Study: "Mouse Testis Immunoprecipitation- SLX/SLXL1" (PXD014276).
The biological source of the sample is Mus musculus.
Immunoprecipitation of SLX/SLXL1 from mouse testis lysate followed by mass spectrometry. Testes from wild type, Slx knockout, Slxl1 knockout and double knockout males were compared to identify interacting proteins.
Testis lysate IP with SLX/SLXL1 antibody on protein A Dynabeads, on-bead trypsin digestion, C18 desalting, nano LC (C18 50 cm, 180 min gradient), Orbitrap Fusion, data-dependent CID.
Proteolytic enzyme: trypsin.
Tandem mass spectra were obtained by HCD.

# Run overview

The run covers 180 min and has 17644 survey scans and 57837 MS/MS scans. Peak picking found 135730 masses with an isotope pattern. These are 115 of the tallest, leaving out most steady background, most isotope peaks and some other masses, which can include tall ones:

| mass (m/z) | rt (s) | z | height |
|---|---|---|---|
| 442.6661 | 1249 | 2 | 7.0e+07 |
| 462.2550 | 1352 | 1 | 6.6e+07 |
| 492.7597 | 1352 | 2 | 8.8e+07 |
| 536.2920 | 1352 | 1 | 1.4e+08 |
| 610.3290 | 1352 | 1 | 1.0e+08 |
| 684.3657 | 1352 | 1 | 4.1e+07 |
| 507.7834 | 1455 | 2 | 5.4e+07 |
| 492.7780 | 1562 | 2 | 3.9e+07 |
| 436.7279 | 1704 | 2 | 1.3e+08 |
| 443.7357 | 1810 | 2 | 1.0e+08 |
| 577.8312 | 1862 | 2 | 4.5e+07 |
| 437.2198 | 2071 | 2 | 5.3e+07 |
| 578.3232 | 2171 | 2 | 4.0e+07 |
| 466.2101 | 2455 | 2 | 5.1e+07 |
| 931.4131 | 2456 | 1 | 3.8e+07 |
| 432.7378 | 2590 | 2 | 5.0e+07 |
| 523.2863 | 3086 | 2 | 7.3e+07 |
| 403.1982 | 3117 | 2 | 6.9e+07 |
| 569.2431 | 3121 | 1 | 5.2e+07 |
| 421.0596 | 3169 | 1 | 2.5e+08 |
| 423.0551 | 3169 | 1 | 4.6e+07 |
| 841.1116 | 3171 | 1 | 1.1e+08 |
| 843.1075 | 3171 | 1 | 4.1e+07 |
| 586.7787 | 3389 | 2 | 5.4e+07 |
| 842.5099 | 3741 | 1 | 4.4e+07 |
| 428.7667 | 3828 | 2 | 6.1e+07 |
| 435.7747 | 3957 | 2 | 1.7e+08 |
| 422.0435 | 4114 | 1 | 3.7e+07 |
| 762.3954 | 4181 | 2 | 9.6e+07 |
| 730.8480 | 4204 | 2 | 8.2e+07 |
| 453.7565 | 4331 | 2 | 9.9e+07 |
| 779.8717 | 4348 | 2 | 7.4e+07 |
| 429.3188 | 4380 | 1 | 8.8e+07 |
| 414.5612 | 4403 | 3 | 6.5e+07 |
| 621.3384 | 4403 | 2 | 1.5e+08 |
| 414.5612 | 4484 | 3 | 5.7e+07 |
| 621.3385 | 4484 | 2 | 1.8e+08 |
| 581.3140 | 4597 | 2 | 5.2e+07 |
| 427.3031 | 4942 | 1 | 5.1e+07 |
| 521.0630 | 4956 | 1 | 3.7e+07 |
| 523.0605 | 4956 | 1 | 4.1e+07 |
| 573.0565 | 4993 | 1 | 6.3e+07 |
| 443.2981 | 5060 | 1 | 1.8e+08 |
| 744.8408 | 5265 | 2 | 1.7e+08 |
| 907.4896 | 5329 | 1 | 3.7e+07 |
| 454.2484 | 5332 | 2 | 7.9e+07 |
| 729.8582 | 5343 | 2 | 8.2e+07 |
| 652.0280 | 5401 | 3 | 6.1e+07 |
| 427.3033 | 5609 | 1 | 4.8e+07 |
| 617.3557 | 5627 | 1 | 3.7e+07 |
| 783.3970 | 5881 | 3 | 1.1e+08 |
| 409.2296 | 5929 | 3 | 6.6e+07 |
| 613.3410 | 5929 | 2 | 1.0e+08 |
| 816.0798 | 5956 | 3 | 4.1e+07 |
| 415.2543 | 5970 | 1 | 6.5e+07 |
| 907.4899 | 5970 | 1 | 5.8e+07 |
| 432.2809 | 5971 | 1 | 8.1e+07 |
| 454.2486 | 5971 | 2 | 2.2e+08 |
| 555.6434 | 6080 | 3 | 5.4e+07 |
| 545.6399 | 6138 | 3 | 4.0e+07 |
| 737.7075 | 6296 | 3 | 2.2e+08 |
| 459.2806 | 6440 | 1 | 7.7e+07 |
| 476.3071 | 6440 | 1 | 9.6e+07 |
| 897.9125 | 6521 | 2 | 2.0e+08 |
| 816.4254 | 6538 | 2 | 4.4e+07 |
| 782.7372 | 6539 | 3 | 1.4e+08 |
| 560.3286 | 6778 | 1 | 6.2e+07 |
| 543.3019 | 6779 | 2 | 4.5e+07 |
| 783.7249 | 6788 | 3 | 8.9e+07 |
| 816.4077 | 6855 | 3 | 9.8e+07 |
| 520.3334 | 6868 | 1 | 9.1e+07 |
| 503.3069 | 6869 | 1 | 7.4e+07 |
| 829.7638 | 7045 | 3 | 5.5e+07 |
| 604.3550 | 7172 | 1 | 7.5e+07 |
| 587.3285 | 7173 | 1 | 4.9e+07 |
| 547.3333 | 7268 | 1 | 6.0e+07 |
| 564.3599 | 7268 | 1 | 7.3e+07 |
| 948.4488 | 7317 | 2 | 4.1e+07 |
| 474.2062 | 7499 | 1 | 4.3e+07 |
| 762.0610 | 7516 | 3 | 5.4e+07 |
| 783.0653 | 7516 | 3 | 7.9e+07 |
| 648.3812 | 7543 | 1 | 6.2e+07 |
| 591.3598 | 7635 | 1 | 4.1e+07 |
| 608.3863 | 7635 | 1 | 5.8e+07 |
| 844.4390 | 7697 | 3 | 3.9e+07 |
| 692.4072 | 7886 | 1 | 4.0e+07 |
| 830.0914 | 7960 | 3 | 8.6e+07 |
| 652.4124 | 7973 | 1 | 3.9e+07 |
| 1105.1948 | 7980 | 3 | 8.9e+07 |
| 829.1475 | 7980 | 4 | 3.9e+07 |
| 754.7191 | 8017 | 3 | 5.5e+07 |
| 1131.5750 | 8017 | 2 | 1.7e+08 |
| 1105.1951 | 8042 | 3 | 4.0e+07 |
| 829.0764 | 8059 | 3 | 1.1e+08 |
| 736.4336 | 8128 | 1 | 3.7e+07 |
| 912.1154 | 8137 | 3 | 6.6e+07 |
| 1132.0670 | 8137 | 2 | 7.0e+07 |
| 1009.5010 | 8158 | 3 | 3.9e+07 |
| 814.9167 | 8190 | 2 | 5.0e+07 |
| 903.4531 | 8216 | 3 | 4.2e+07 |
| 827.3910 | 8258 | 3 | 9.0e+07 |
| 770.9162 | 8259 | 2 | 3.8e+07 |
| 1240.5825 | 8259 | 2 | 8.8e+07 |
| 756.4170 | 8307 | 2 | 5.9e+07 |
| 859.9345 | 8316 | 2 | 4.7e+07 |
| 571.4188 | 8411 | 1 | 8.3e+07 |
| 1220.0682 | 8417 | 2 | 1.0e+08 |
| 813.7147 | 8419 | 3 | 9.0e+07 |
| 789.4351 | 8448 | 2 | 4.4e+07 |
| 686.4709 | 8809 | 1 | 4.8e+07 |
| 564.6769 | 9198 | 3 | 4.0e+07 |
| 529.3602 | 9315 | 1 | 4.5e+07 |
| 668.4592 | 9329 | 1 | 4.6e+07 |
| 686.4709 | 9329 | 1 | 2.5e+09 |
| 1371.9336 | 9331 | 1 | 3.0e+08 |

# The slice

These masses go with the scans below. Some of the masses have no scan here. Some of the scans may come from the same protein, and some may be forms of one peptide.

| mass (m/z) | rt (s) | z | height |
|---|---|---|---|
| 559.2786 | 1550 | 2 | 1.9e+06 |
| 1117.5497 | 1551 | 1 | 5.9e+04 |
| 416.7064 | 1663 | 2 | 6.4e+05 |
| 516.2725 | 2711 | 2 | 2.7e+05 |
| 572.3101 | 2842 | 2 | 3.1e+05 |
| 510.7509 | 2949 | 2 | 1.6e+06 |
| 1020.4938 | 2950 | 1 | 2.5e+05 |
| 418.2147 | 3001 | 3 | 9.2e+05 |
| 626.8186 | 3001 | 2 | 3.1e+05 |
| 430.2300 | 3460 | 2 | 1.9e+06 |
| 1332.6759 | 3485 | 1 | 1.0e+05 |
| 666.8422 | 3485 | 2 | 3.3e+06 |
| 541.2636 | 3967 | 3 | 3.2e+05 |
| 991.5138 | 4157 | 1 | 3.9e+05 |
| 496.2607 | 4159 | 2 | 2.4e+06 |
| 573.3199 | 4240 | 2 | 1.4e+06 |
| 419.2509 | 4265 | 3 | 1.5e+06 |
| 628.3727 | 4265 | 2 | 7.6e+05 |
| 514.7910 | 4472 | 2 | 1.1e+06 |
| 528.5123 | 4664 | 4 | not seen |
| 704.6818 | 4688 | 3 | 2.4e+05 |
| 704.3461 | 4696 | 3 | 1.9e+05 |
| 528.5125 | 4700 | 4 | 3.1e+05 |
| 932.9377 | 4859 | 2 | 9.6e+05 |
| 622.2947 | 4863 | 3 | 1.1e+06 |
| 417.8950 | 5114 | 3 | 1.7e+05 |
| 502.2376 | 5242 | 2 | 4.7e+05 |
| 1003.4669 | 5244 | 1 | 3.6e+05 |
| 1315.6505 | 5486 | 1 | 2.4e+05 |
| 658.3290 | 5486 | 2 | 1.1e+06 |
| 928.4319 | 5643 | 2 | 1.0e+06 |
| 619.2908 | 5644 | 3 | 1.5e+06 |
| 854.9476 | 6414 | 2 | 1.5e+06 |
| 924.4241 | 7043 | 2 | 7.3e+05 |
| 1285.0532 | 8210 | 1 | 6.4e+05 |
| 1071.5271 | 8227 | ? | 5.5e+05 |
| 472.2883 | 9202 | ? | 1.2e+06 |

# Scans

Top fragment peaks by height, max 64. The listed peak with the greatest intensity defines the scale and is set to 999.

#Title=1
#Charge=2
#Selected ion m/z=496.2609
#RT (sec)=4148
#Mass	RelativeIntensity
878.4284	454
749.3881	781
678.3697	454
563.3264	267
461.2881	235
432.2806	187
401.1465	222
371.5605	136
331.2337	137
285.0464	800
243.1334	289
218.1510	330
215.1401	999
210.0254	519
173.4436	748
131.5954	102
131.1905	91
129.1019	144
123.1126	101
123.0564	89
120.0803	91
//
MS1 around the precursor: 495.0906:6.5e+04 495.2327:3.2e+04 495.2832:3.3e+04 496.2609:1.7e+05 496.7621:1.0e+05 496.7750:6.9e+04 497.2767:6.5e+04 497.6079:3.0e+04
First choice: LEADMTLAK (very strong)
Source protein: Centrosomal protein of 131 kDa (Cep131, Q62036)
What each peak is: 129.1019 = y1-H2O | 215.1401 = a2 | 218.1510 = y2 | 243.1334 = b2 | 331.2337 = y3 | 432.2806 = y4 | 563.3264 = y5 | 749.3881 = y7 | 878.4284 = y8

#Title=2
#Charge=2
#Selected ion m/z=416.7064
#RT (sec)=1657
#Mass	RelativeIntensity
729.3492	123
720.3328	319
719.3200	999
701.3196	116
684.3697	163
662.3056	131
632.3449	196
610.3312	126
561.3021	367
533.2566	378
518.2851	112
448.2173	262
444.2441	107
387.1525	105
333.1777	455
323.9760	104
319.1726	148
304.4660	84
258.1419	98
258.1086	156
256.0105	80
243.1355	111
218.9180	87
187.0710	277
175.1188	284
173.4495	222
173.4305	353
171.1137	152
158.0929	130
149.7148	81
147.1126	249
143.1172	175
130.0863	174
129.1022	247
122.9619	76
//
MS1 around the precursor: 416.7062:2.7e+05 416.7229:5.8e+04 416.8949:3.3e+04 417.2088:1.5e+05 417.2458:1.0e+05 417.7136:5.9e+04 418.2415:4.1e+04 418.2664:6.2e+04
First choice: LGEAEGEK (very strong)
Source protein: Centrosomal protein of 131 kDa (Cep131, Q62036)
What each peak is: 129.1022 = y1-H2O | 130.0863 = y1-NH3 | 143.1172 = a2 | 147.1126 = y1 | 171.1137 = b2 | 187.0710 = int(GE) | 258.1086 = int(GEA) | 258.1419 = y2-H2O | 333.1777 = y3 | 387.1525 = int(GEAE) | 533.2566 = y5 | 662.3056 = y6 | 701.3196 = y7-H2O | 719.3200 = y7

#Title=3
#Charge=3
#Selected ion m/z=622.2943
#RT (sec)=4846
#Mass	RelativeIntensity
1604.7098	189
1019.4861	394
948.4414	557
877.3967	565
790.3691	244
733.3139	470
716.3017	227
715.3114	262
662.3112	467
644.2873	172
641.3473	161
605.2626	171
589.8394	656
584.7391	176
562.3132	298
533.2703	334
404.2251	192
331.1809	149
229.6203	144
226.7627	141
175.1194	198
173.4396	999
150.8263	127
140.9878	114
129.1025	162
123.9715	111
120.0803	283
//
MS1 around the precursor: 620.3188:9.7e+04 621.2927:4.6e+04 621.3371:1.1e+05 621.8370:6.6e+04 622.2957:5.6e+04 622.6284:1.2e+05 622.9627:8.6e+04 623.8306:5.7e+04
First choice: QEFAEQLAASQEETQR (very strong)
Source protein: Centrosomal protein of 131 kDa (Cep131, Q62036)
What each peak is: 120.0803 = immonium F | 175.1194 = y1 | 404.2251 = y3 | 533.2703 = y4 | 605.2626 = b5 | 662.3112 = y5 | 715.3114 = b6-H2O | 716.3017 = b6-NH3 | 733.3139 = b6 | 790.3691 = y6 | 877.3967 = y7 | 948.4414 = y8 | 1019.4861 = y9

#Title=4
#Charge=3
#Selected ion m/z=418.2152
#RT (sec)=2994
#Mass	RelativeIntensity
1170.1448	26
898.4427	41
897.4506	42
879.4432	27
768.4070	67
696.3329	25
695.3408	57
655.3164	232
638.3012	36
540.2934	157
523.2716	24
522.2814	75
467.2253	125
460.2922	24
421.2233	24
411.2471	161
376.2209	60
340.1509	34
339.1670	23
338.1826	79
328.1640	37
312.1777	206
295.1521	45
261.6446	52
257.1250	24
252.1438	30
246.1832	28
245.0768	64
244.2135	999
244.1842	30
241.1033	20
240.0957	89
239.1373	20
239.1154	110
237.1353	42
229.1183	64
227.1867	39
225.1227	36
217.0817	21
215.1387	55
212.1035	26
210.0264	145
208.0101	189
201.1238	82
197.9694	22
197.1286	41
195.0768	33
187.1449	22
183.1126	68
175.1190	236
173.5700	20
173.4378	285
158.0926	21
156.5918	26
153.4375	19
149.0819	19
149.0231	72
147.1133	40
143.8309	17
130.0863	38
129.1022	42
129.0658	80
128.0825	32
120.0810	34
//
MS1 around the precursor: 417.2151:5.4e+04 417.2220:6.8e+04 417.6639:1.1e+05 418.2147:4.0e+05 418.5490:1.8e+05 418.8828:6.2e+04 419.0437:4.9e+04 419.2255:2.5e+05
First choice: QQVELDEVHR (very strong)
Source protein: Centrosomal protein of 131 kDa (Cep131, Q62036)
What each peak is: 156.5918 = y2++ | 158.0926 = y1-NH3 | 175.1190 = y1 | 239.1154 = b2-H2O | 240.0957 = b2-NH3 | 257.1250 = b2 | 261.6446 = y4-H2O++ | 295.1521 = y2-NH3 | 312.1777 = y2 | 328.1640 = y5++ | 338.1826 = b3-H2O | 339.1670 = b3-NH3 | 411.2471 = y3 | 467.2253 = b4-H2O | 522.2814 = y4-H2O | 523.2716 = y4-NH3 | 540.2934 = y4 | 638.3012 = y5-NH3 | 655.3164 = y5 | 695.3408 = b6-H2O | 696.3329 = b6-NH3 | 768.4070 = y6 | 879.4432 = y7-H2O | 897.4506 = y7

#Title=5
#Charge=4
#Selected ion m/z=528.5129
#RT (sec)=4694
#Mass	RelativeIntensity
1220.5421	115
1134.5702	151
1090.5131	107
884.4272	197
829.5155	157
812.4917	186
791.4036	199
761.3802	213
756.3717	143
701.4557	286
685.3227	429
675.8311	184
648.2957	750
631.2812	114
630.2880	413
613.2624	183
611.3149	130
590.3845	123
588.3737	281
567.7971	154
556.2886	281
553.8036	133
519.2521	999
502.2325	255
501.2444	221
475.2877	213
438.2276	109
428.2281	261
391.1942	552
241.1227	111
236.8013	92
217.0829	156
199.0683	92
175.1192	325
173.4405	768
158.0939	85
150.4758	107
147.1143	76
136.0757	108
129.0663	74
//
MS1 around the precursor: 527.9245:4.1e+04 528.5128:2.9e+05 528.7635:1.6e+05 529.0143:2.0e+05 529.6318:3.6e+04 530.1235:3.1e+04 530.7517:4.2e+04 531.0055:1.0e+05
First choice: VRDKYETELSELEQSER (very strong)
Source protein: Centrosomal protein of 131 kDa (Cep131, Q62036)
What each peak is: 136.0757 = immonium Y | 158.0939 = y1-NH3 | 175.1192 = y1 | 217.0829 = int(SE) | 391.1942 = y3 | 501.2444 = y4-H2O | 519.2521 = y4 | 567.7971 = b9++ | 611.3149 = b10++ | 630.2880 = y5-H2O | 648.2957 = y5 | 675.8311 = b11++ | 761.3802 = y6 | 791.4036 = b6 | 1134.5702 = b9

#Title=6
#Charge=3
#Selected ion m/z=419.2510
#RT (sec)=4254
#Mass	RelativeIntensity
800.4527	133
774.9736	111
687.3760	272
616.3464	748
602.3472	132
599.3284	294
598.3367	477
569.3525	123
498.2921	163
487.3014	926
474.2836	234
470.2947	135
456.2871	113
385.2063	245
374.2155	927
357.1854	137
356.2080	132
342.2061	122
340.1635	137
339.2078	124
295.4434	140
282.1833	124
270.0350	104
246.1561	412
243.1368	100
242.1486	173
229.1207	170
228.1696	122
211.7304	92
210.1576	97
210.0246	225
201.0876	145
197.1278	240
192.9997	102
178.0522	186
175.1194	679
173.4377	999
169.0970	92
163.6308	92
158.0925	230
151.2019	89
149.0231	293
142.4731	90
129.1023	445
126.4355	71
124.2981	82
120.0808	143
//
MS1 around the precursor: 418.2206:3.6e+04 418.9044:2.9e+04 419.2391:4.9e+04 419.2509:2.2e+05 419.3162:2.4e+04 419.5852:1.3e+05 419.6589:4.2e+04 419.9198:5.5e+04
First choice: VKVELAELQAR (very strong)
Source protein: Centrosomal protein of 131 kDa (Cep131, Q62036)
What each peak is: 158.0925 = y1-NH3 | 175.1194 = y1 | 201.0876 = int(AE) | 210.1576 = b2-H2O | 228.1696 = b2 | 229.1207 = int(VE) | 242.1486 = int(LQ) | 243.1368 = int(EL) | 246.1561 = y2 | 342.2061 = int(VEL) | 356.2080 = y3-H2O | 357.1854 = y3-NH3 | 374.2155 = y3 | 456.2871 = b4 | 470.2947 = int(KVEL) | 487.3014 = y4 | 598.3367 = y5-H2O | 616.3464 = y5 | 687.3760 = y6 | 800.4527 = y7

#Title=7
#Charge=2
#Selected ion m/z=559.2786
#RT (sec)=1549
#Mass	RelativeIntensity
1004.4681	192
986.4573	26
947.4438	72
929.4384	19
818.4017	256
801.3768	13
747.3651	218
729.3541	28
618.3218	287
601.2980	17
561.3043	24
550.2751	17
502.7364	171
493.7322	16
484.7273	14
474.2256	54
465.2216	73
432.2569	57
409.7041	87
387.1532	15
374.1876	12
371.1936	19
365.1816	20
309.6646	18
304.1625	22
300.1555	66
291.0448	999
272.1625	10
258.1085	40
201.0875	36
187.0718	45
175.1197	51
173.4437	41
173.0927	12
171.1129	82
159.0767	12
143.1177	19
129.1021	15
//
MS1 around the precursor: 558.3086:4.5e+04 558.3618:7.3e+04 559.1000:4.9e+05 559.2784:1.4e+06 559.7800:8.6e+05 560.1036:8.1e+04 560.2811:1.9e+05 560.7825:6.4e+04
Against scan 2, the neutral mass is about 285.14 Da heavier. The peaks in common include scan 2's b2. Shifted by that mass: that scan's y1 to 432.2569 (y3 here), y3 to 618.3218 (y5 here), y5 to 818.4017 (y7 here), y6 to 947.4438 (y8 here), y7 to 1004.4681 (y9 here).
First choice: LGEAEGEKER (very strong)
Source protein: Centrosomal protein of 131 kDa (Cep131, Q62036)
What each peak is: 143.1177 = a2 | 159.0767 = int(GE-CO) | 171.1129 = b2 | 173.0927 = int(EA-CO) | 175.1197 = y1 | 187.0718 = int(GE) | 201.0875 = int(EA) | 258.1085 = int(GEA) | 272.1625 = a3 | 300.1555 = b3 | 304.1625 = y2 | 309.6646 = y5++ | 365.1816 = y6-H2O++ | 371.1936 = b4 | 374.1876 = y6++ | 387.1532 = int(GEAE) | 409.7041 = y7++ | 432.2569 = y3 | 465.2216 = y8-H2O++ | 474.2256 = y8++ | 493.7322 = y9-H2O++ | 502.7364 = y9++ | 550.2751 = prec-H2O++ | 561.3043 = y4 | 601.2980 = y5-NH3 | 618.3218 = y5 | 729.3541 = y6-H2O | 747.3651 = y6 | 801.3768 = y7-NH3 | 818.4017 = y7 | 929.4384 = y8-H2O | 947.4438 = y8 | 986.4573 = y9-H2O | 1004.4681 = y9

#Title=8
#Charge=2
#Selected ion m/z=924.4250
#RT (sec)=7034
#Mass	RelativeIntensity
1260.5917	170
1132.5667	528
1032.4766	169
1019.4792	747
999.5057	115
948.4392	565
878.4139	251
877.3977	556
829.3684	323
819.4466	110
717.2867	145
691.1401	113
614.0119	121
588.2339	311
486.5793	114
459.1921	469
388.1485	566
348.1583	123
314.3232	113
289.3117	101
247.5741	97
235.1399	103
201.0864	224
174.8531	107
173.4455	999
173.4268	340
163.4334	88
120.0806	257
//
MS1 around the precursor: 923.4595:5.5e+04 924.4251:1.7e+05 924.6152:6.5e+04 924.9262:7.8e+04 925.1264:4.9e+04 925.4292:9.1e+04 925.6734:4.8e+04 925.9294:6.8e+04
Compared with scan 3, the neutral mass is about 17.03 Da lighter. Recurring here: scan 3's y7, y8 and y9. Moved by the same mass: that scan's b5 to 588.2339.
First choice: (-17.03)-QEFAEQLAASQEETQR (strong)
Source protein: Centrosomal protein of 131 kDa (Cep131, Q62036)
What each peak is: 120.0806 = immonium F | 201.0864 = int(AE) | 348.1583 = int(EFA) | 388.1485 = b3 | 459.1921 = b4 | 588.2339 = b5 | 829.3684 = b7 | 877.3977 = y7 | 948.4392 = y8 | 1019.4792 = y9 | 1132.5667 = y10

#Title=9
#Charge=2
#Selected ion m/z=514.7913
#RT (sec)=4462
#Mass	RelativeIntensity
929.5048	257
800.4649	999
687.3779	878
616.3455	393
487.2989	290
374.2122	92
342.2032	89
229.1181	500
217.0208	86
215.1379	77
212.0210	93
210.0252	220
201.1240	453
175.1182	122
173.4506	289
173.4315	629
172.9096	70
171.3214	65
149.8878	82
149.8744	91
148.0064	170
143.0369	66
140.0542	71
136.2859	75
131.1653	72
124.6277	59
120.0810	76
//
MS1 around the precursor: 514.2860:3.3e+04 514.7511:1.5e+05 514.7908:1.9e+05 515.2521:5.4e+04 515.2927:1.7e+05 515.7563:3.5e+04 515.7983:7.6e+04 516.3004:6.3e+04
Against scan 6, the neutral mass is about 227.16 Da lighter. Recurring here: that scan's y1, y3, y4, y5, y6 and y7. Moved by the same mass: that scan's b4 to 229.1181 (b2 here).
First choice: VELAELQAR (very strong)
Source protein: Centrosomal protein of 131 kDa (Cep131, Q62036)
What each peak is: 175.1182 = y1 | 201.1240 = a2 | 229.1181 = b2 | 342.2032 = b3 | 374.2122 = y3 | 487.2989 = y4 | 616.3455 = y5 | 687.3779 = y6 | 800.4649 = y7 | 929.5048 = y8

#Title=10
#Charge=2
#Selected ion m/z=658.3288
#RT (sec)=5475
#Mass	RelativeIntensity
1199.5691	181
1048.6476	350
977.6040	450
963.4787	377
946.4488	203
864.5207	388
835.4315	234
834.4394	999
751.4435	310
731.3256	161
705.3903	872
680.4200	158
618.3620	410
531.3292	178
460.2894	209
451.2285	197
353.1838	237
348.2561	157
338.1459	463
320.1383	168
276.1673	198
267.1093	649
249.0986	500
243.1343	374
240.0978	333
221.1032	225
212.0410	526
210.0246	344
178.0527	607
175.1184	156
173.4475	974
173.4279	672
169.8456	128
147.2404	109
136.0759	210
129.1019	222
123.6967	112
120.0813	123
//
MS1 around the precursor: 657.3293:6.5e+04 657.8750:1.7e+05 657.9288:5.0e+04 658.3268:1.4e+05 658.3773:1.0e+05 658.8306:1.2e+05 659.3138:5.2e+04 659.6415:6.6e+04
First choice: (-17.03)-QQLEESSAALTR (very strong)
Source protein: Centrosomal protein of 131 kDa (Cep131, Q62036)
What each peak is: 175.1184 = y1 | 240.0978 = b2 | 276.1673 = y2 | 353.1838 = b3 | 460.2894 = y4 | 531.3292 = y5 | 618.3620 = y6 | 705.3903 = y7 | 834.4394 = y8 | 946.4488 = y9-NH3 | 963.4787 = y9

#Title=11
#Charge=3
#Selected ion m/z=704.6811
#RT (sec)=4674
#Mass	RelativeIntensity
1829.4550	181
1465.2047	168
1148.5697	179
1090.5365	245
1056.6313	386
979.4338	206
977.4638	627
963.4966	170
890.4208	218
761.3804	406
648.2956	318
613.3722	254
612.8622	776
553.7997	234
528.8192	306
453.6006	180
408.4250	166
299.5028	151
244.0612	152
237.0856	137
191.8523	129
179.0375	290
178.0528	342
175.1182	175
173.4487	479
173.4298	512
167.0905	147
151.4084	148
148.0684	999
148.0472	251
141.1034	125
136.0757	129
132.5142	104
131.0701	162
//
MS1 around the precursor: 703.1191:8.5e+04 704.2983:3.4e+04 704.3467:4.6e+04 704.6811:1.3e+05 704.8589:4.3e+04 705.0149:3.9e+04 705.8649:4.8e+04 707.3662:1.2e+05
First choice: VRDKYETELSELEQSER at M+1 (strong)
Source protein: Centrosomal protein of 131 kDa (Cep131, Q62036)
What each peak is: 136.0757 = immonium Y | 175.1182 = y1 | 648.2956 = y5 | 761.3804 = y6 | 890.4208 = y7 | 977.4638 = y8 | 1090.5365 = y9

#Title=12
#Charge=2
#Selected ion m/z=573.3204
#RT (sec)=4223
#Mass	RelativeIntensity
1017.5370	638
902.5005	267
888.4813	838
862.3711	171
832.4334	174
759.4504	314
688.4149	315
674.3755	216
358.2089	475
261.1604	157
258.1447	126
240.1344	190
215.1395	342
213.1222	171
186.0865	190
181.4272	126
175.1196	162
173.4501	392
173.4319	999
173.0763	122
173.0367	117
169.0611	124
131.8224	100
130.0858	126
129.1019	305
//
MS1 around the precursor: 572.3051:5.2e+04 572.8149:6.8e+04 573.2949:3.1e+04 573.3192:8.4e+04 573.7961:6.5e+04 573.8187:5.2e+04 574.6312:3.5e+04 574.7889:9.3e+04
First choice: KEEAWLLTR (very strong)
Source protein: Centrosomal protein of 131 kDa (Cep131, Q62036)
What each peak is: 175.1196 = y1 | 240.1344 = b2-H2O | 258.1447 = b2 | 688.4149 = y5 | 759.4504 = y6 | 1017.5370 = y8

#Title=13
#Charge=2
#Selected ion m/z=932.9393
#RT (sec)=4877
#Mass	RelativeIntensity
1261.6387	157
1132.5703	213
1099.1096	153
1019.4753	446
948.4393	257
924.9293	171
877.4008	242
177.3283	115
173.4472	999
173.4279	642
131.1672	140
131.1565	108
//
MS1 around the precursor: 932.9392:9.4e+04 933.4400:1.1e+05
The same neutral mass as scan 3, in a different charge state. The peaks in common include scan 3's y7, y8 and y9.
First choice: QEFAEQLAASQEETQR (strong)
Source protein: Centrosomal protein of 131 kDa (Cep131, Q62036)
What each peak is: 877.4008 = y7 | 948.4393 = y8 | 1019.4753 = y9 | 1132.5703 = y10

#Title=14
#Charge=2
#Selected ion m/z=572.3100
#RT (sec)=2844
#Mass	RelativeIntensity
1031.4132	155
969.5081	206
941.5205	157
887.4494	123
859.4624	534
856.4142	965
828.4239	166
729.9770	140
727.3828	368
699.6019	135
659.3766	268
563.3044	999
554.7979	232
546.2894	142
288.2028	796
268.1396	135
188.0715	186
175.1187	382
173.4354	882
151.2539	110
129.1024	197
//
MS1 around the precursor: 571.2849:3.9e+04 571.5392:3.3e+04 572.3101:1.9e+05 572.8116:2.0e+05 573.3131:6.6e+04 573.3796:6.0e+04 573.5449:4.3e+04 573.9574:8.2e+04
First choice: QRAELEELR (very strong)
Source protein: Centrosomal protein of 131 kDa (Cep131, Q62036)
What each peak is: 175.1187 = y1 | 268.1396 = b2-NH3 | 288.2028 = y2 | 546.2894 = y4 | 563.3044 = prec-H2O++ | 659.3766 = y5 | 727.3828 = b6 | 828.4239 = a7 | 856.4142 = b7 | 859.4624 = y7 | 969.5081 = b8

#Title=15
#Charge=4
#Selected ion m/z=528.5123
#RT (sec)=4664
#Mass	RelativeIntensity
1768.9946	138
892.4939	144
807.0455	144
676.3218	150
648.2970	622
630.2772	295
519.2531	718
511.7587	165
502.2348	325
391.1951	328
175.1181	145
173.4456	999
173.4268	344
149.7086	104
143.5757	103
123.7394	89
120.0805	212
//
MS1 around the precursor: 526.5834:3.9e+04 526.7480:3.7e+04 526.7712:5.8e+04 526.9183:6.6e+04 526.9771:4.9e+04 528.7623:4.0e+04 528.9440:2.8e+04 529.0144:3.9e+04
Same precursor as scan 5. Shared peaks include scan 5's y1, y3, y4 and y5.
First choice: VRDKYETELSELEQSER (strong)
Source protein: Centrosomal protein of 131 kDa (Cep131, Q62036)
What each peak is: 120.0805 = b2-NH3++ | 175.1181 = y1 | 391.1951 = y3 | 502.2348 = y4-NH3 | 519.2531 = y4 | 630.2772 = y5-H2O | 648.2970 = y5

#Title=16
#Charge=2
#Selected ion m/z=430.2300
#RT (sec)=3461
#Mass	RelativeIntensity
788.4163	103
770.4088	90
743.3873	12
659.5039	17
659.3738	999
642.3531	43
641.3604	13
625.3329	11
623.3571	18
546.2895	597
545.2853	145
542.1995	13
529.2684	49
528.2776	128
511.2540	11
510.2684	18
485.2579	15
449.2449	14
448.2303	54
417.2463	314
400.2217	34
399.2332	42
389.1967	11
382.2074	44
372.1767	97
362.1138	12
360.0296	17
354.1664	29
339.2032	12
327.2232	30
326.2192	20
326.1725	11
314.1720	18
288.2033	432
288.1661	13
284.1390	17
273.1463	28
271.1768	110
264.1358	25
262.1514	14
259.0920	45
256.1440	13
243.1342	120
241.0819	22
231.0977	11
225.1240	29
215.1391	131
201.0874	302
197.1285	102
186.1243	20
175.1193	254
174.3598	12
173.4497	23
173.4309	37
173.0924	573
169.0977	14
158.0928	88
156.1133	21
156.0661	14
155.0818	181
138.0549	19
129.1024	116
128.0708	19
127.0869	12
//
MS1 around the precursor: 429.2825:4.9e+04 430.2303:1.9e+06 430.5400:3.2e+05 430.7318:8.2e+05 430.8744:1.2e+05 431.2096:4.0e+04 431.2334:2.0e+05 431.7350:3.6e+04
Compared with scan 14, the neutral mass is about 284.16 Da lighter. Recurring here: that scan's y1, y2, y4 and y5.
First choice: AELEELR (strong); else AEIEELR (very weak)
I/L variants: identical fragment masses.
Source protein: Centrosomal protein of 131 kDa (Cep131, Q62036) (or a close relative)
What each peak is (first sequence): 158.0928 = y1-NH3 | 173.0924 = a2 | 175.1193 = y1 | 201.0874 = b2 | 215.1391 = int(EL-CO) | 225.1240 = int(EL-H2O) | 231.0977 = int(EE-CO) | 241.0819 = int(EE-H2O) | 243.1342 = int(EL) | 259.0920 = int(EE) | 271.1768 = y2-NH3 | 288.2033 = y2 | 314.1720 = b3 | 354.1664 = int(ELE-H2O) | 372.1767 = int(ELE) | 399.2332 = y3-H2O | 400.2217 = y3-NH3 | 417.2463 = y3 | 485.2579 = int(LEEL) | 528.2776 = y4-H2O | 529.2684 = y4-NH3 | 546.2895 = y4 | 641.3604 = y5-H2O | 642.3531 = y5-NH3 | 659.3738 = y5 | 770.4088 = y6-H2O | 788.4163 = y6

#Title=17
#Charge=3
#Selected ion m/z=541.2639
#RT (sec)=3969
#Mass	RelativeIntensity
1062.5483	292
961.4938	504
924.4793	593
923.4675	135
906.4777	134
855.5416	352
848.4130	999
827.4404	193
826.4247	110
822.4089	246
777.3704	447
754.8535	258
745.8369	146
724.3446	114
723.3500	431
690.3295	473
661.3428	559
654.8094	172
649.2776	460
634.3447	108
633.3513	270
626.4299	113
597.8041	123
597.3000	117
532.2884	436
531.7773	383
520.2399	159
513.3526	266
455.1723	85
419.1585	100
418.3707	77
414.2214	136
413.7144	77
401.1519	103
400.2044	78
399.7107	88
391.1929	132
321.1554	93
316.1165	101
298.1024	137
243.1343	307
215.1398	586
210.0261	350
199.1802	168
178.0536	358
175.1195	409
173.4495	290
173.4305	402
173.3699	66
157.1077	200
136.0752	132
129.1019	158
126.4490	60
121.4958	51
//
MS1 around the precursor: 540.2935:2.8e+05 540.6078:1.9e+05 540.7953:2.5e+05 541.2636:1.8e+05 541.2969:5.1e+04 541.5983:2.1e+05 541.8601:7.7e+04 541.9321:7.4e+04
Relative to scan 1, the neutral mass is about 630.26 Da heavier. Recurring here: scan 1's b2. Moved by the same mass: scan 1's y2 to 848.4130 (y7 here), y3 to 961.4938 (y8 here), y4 to 1062.5483 (y9 here).
First choice: LEADMTLAKEESER (very strong)
Source protein: Centrosomal protein of 131 kDa (Cep131, Q62036)
What each peak is: 157.1077 = y1-H2O | 175.1195 = y1 | 215.1398 = a2 | 243.1343 = b2 | 298.1024 = int(EAD-H2O) | 316.1165 = int(EAD) | 391.1929 = y3 | 419.1585 = int(ADMT) | 520.2399 = y4 | 531.7773 = y9++ | 597.3000 = y10++ | 597.8041 = y10++ isotope | 649.2776 = y5 | 654.8094 = y11++ | 690.3295 = y12++ | 724.3446 = b13++ | 745.8369 = y13-H2O++ | 754.8535 = y13++ | 777.3704 = y6 | 848.4130 = y7 | 961.4938 = y8 | 1062.5483 = y9

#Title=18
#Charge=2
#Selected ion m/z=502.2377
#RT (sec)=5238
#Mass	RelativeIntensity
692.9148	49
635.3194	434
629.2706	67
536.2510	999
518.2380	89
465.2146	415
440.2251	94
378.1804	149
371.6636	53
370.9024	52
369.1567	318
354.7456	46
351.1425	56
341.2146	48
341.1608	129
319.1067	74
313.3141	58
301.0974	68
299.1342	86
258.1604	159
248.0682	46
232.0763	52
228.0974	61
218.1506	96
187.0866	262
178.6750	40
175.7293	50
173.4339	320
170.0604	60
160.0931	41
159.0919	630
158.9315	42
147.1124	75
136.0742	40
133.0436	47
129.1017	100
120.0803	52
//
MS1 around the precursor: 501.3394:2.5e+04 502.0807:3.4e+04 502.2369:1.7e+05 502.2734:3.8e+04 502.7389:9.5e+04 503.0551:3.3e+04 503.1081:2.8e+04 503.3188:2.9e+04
First choice: (-17.03)-QAWVASC(+57.02)AK (very strong)
Source protein: Centrosomal protein of 131 kDa (Cep131, Q62036)
What each peak is: 129.1017 = y1-H2O | 133.0436 = immonium C(cam) | 147.1124 = y1 | 159.0919 = immonium W | 160.0931 = immonium W isotope | 218.1506 = y2 | 232.0763 = int(C(+57.02)A) | 248.0682 = int(SC(+57.02)) | 301.0974 = int(ASC(+57.02)-H2O) | 319.1067 = int(ASC(+57.02)) | 341.1608 = a3 | 351.1425 = b3-H2O | 369.1567 = b3 | 378.1804 = y3 | 465.2146 = y4 | 518.2380 = y5-H2O | 536.2510 = y5 | 635.3194 = y6

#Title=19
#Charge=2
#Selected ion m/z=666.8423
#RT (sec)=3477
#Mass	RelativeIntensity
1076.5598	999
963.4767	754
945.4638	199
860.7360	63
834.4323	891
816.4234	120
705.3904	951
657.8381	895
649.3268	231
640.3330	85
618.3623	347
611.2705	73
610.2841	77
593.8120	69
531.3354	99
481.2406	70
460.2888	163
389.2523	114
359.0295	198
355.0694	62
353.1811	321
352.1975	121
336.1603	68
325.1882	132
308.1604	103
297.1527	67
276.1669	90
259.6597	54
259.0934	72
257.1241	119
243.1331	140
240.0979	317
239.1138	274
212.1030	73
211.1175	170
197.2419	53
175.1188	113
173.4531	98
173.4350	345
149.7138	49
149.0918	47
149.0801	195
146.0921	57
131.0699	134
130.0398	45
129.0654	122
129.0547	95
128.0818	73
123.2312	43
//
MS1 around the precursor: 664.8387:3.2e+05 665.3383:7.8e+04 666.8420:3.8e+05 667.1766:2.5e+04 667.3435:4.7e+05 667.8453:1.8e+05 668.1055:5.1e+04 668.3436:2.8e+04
Compared with scan 10, this peptide measures about 17.03 Da heavier. The peaks in common include scan 10's y1, y2, y4, y6, y7, y8 and y9. Shifted by that mass: scan 10's b2 to 257.1241.
First choice: QQLEESSAALTR (very strong)
Source protein: Centrosomal protein of 131 kDa (Cep131, Q62036)
What each peak is: 175.1188 = y1 | 239.1138 = b2-H2O | 240.0979 = b2-NH3 | 243.1331 = int(LE) | 257.1241 = b2 | 259.0934 = int(EE) | 276.1669 = y2 | 352.1975 = b3-H2O | 353.1811 = b3-NH3 | 389.2523 = y3 | 460.2888 = y4 | 481.2406 = b4-H2O | 593.8120 = y11-H2O++ | 610.2841 = b5-H2O | 611.2705 = b5-NH3 | 618.3623 = y6 | 657.8381 = prec-H2O++ | 705.3904 = y7 | 816.4234 = y8-H2O | 834.4323 = y8 | 945.4638 = y9-H2O | 963.4767 = y9 | 1076.5598 = y10

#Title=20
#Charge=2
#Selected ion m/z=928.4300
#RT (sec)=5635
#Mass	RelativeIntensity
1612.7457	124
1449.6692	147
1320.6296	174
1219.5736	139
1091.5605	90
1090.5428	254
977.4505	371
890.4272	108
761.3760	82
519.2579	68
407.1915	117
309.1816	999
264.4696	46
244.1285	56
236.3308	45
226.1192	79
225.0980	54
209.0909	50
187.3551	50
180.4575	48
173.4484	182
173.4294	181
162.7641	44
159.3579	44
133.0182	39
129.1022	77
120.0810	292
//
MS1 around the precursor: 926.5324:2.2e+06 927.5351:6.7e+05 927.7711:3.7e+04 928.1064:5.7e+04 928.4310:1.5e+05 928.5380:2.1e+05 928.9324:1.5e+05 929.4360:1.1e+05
First choice: DKYETELSELEQSER (very strong)
Source protein: Centrosomal protein of 131 kDa (Cep131, Q62036)
What each peak is: 226.1192 = b2-H2O | 244.1285 = b2 | 407.1915 = b3 | 519.2579 = y4 | 761.3760 = y6 | 890.4272 = y7 | 977.4505 = y8 | 1090.5428 = y9 | 1219.5736 = y10 | 1320.6296 = y11 | 1449.6692 = y12 | 1612.7457 = y13

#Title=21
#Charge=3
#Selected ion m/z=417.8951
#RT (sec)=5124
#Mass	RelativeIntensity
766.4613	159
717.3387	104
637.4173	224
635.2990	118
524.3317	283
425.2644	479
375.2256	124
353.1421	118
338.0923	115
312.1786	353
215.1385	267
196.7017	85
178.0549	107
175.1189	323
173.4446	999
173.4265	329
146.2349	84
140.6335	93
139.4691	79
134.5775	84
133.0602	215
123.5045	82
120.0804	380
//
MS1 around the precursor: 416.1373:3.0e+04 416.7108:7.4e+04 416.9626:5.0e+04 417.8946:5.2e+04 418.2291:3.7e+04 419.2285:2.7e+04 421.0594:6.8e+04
First choice: DQEIELVIHR (very strong)
Source protein: Centrosomal protein of 131 kDa (Cep131, Q62036)
What each peak is: 175.1189 = y1 | 312.1786 = y2 | 425.2644 = y3 | 524.3317 = y4 | 637.4173 = y5 | 766.4613 = y6

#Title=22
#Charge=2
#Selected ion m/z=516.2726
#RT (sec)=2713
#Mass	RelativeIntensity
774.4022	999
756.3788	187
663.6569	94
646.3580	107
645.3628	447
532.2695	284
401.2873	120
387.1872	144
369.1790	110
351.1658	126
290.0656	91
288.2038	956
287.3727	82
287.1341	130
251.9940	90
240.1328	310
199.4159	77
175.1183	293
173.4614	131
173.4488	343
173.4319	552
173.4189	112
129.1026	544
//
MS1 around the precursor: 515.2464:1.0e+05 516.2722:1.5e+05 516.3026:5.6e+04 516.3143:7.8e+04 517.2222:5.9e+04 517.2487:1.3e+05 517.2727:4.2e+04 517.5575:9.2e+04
First choice: EKELEDLR (very strong)
Source protein: Centrosomal protein of 131 kDa (Cep131, Q62036)
What each peak is: 175.1183 = y1 | 240.1328 = b2-H2O | 288.2038 = y2 | 369.1790 = b3-H2O | 387.1872 = b3 | 532.2695 = y4 | 645.3628 = y5 | 756.3788 = y6-H2O | 774.4022 = y6

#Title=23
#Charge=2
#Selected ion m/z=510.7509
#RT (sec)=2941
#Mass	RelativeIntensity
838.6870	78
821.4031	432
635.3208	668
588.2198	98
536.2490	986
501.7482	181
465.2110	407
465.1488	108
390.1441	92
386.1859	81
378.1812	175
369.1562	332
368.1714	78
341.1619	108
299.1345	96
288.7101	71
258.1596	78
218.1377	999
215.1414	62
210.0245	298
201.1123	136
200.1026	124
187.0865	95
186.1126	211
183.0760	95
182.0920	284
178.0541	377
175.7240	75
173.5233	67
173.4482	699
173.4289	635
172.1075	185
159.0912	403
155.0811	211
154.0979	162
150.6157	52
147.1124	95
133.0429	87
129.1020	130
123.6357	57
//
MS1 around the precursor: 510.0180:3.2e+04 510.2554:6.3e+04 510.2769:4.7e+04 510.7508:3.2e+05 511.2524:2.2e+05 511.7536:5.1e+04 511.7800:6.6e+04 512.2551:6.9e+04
Against scan 18, this peptide measures about 17.03 Da heavier. Recurring here: that scan's y1, y3, y4, y5 and y6. Moved by the same mass: scan 18's b3 to 386.1859.
First choice: QAWVASC(+57.02)AK (very strong)
Source protein: Centrosomal protein of 131 kDa (Cep131, Q62036)
What each peak is: 129.1020 = y1-H2O | 133.0429 = immonium C(cam) | 147.1124 = y1 | 159.0912 = immonium W | 172.1075 = a2 | 182.0920 = b2-H2O | 183.0760 = b2-NH3 | 200.1026 = b2 | 368.1714 = b3-H2O | 369.1562 = b3-NH3 | 378.1812 = y3 | 386.1859 = b3 | 390.1441 = int(ASC(+57.02)A) | 465.2110 = y4 | 501.7482 = prec-H2O++ | 536.2490 = y5 | 635.3208 = y6 | 821.4031 = y7

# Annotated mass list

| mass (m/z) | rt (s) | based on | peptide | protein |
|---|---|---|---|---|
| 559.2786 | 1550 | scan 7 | LGEAEGEKER | Cep131 |
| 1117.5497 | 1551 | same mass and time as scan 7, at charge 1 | LGEAEGEKER | Cep131 |
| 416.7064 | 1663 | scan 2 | LGEAEGEK | Cep131 |
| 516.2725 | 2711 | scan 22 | EKELEDLR | Cep131 |
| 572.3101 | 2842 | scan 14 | QRAELEELR | Cep131 |
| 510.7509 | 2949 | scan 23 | QAWVASC(+57.02)AK | Cep131 |
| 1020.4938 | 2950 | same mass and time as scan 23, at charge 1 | QAWVASC(+57.02)AK | Cep131 |
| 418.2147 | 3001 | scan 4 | QQVELDEVHR | Cep131 |
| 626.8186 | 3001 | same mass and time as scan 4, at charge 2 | QQVELDEVHR | Cep131 |
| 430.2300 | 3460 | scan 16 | AELEELR | Cep131 (or a close relative) |
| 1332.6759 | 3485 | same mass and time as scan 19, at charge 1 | QQLEESSAALTR | Cep131 |
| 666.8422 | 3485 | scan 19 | QQLEESSAALTR | Cep131 |
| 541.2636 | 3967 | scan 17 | LEADMTLAKEESER | Cep131 |
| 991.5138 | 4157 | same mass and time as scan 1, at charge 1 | LEADMTLAK | Cep131 |
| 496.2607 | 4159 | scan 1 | LEADMTLAK | Cep131 |
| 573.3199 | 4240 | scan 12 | KEEAWLLTR | Cep131 |
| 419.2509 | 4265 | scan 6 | VKVELAELQAR | Cep131 |
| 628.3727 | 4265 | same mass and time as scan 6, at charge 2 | VKVELAELQAR | Cep131 |
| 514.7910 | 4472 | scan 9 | VELAELQAR | Cep131 |
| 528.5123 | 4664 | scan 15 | VRDKYETELSELEQSER | Cep131 |
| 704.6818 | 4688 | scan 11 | VRDKYETELSELEQSER at M+1 | Cep131 |
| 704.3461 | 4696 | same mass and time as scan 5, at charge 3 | VRDKYETELSELEQSER | Cep131 |
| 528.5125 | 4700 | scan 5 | VRDKYETELSELEQSER | Cep131 |
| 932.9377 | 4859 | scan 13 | QEFAEQLAASQEETQR | Cep131 |
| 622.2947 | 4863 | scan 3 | QEFAEQLAASQEETQR | Cep131 |
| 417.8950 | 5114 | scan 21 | DQEIELVIHR | Cep131 |
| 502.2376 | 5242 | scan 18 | (-17.03)-QAWVASC(+57.02)AK | Cep131 |
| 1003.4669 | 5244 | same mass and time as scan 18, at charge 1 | (-17.03)-QAWVASC(+57.02)AK | Cep131 |
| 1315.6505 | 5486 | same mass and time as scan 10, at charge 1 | (-17.03)-QQLEESSAALTR | Cep131 |
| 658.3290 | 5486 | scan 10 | (-17.03)-QQLEESSAALTR | Cep131 |
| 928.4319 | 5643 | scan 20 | DKYETELSELEQSER | Cep131 |
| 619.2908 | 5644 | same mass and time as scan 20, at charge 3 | DKYETELSELEQSER | Cep131 |
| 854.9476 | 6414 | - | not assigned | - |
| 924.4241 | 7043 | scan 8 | (-17.03)-QEFAEQLAASQEETQR | Cep131 |
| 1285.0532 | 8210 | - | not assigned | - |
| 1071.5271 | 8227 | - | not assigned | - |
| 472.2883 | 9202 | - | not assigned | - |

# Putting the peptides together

- Scans 1, 2, 3, 4, 5, 6, 7, 8, 9, 10, 11, 12, 13, 14, 15, 16, 17, 18, 19, 20, 21, 22 and 23: 17 peptides of Centrosomal protein of 131 kDa (Cep131, Q62036). These scans cover residues 791-811, 844-861, 874-897, 906-922, 935-944, 953-960 and 979-1015 of its 1060 residues. 1 of the peptides could also come from a close relative.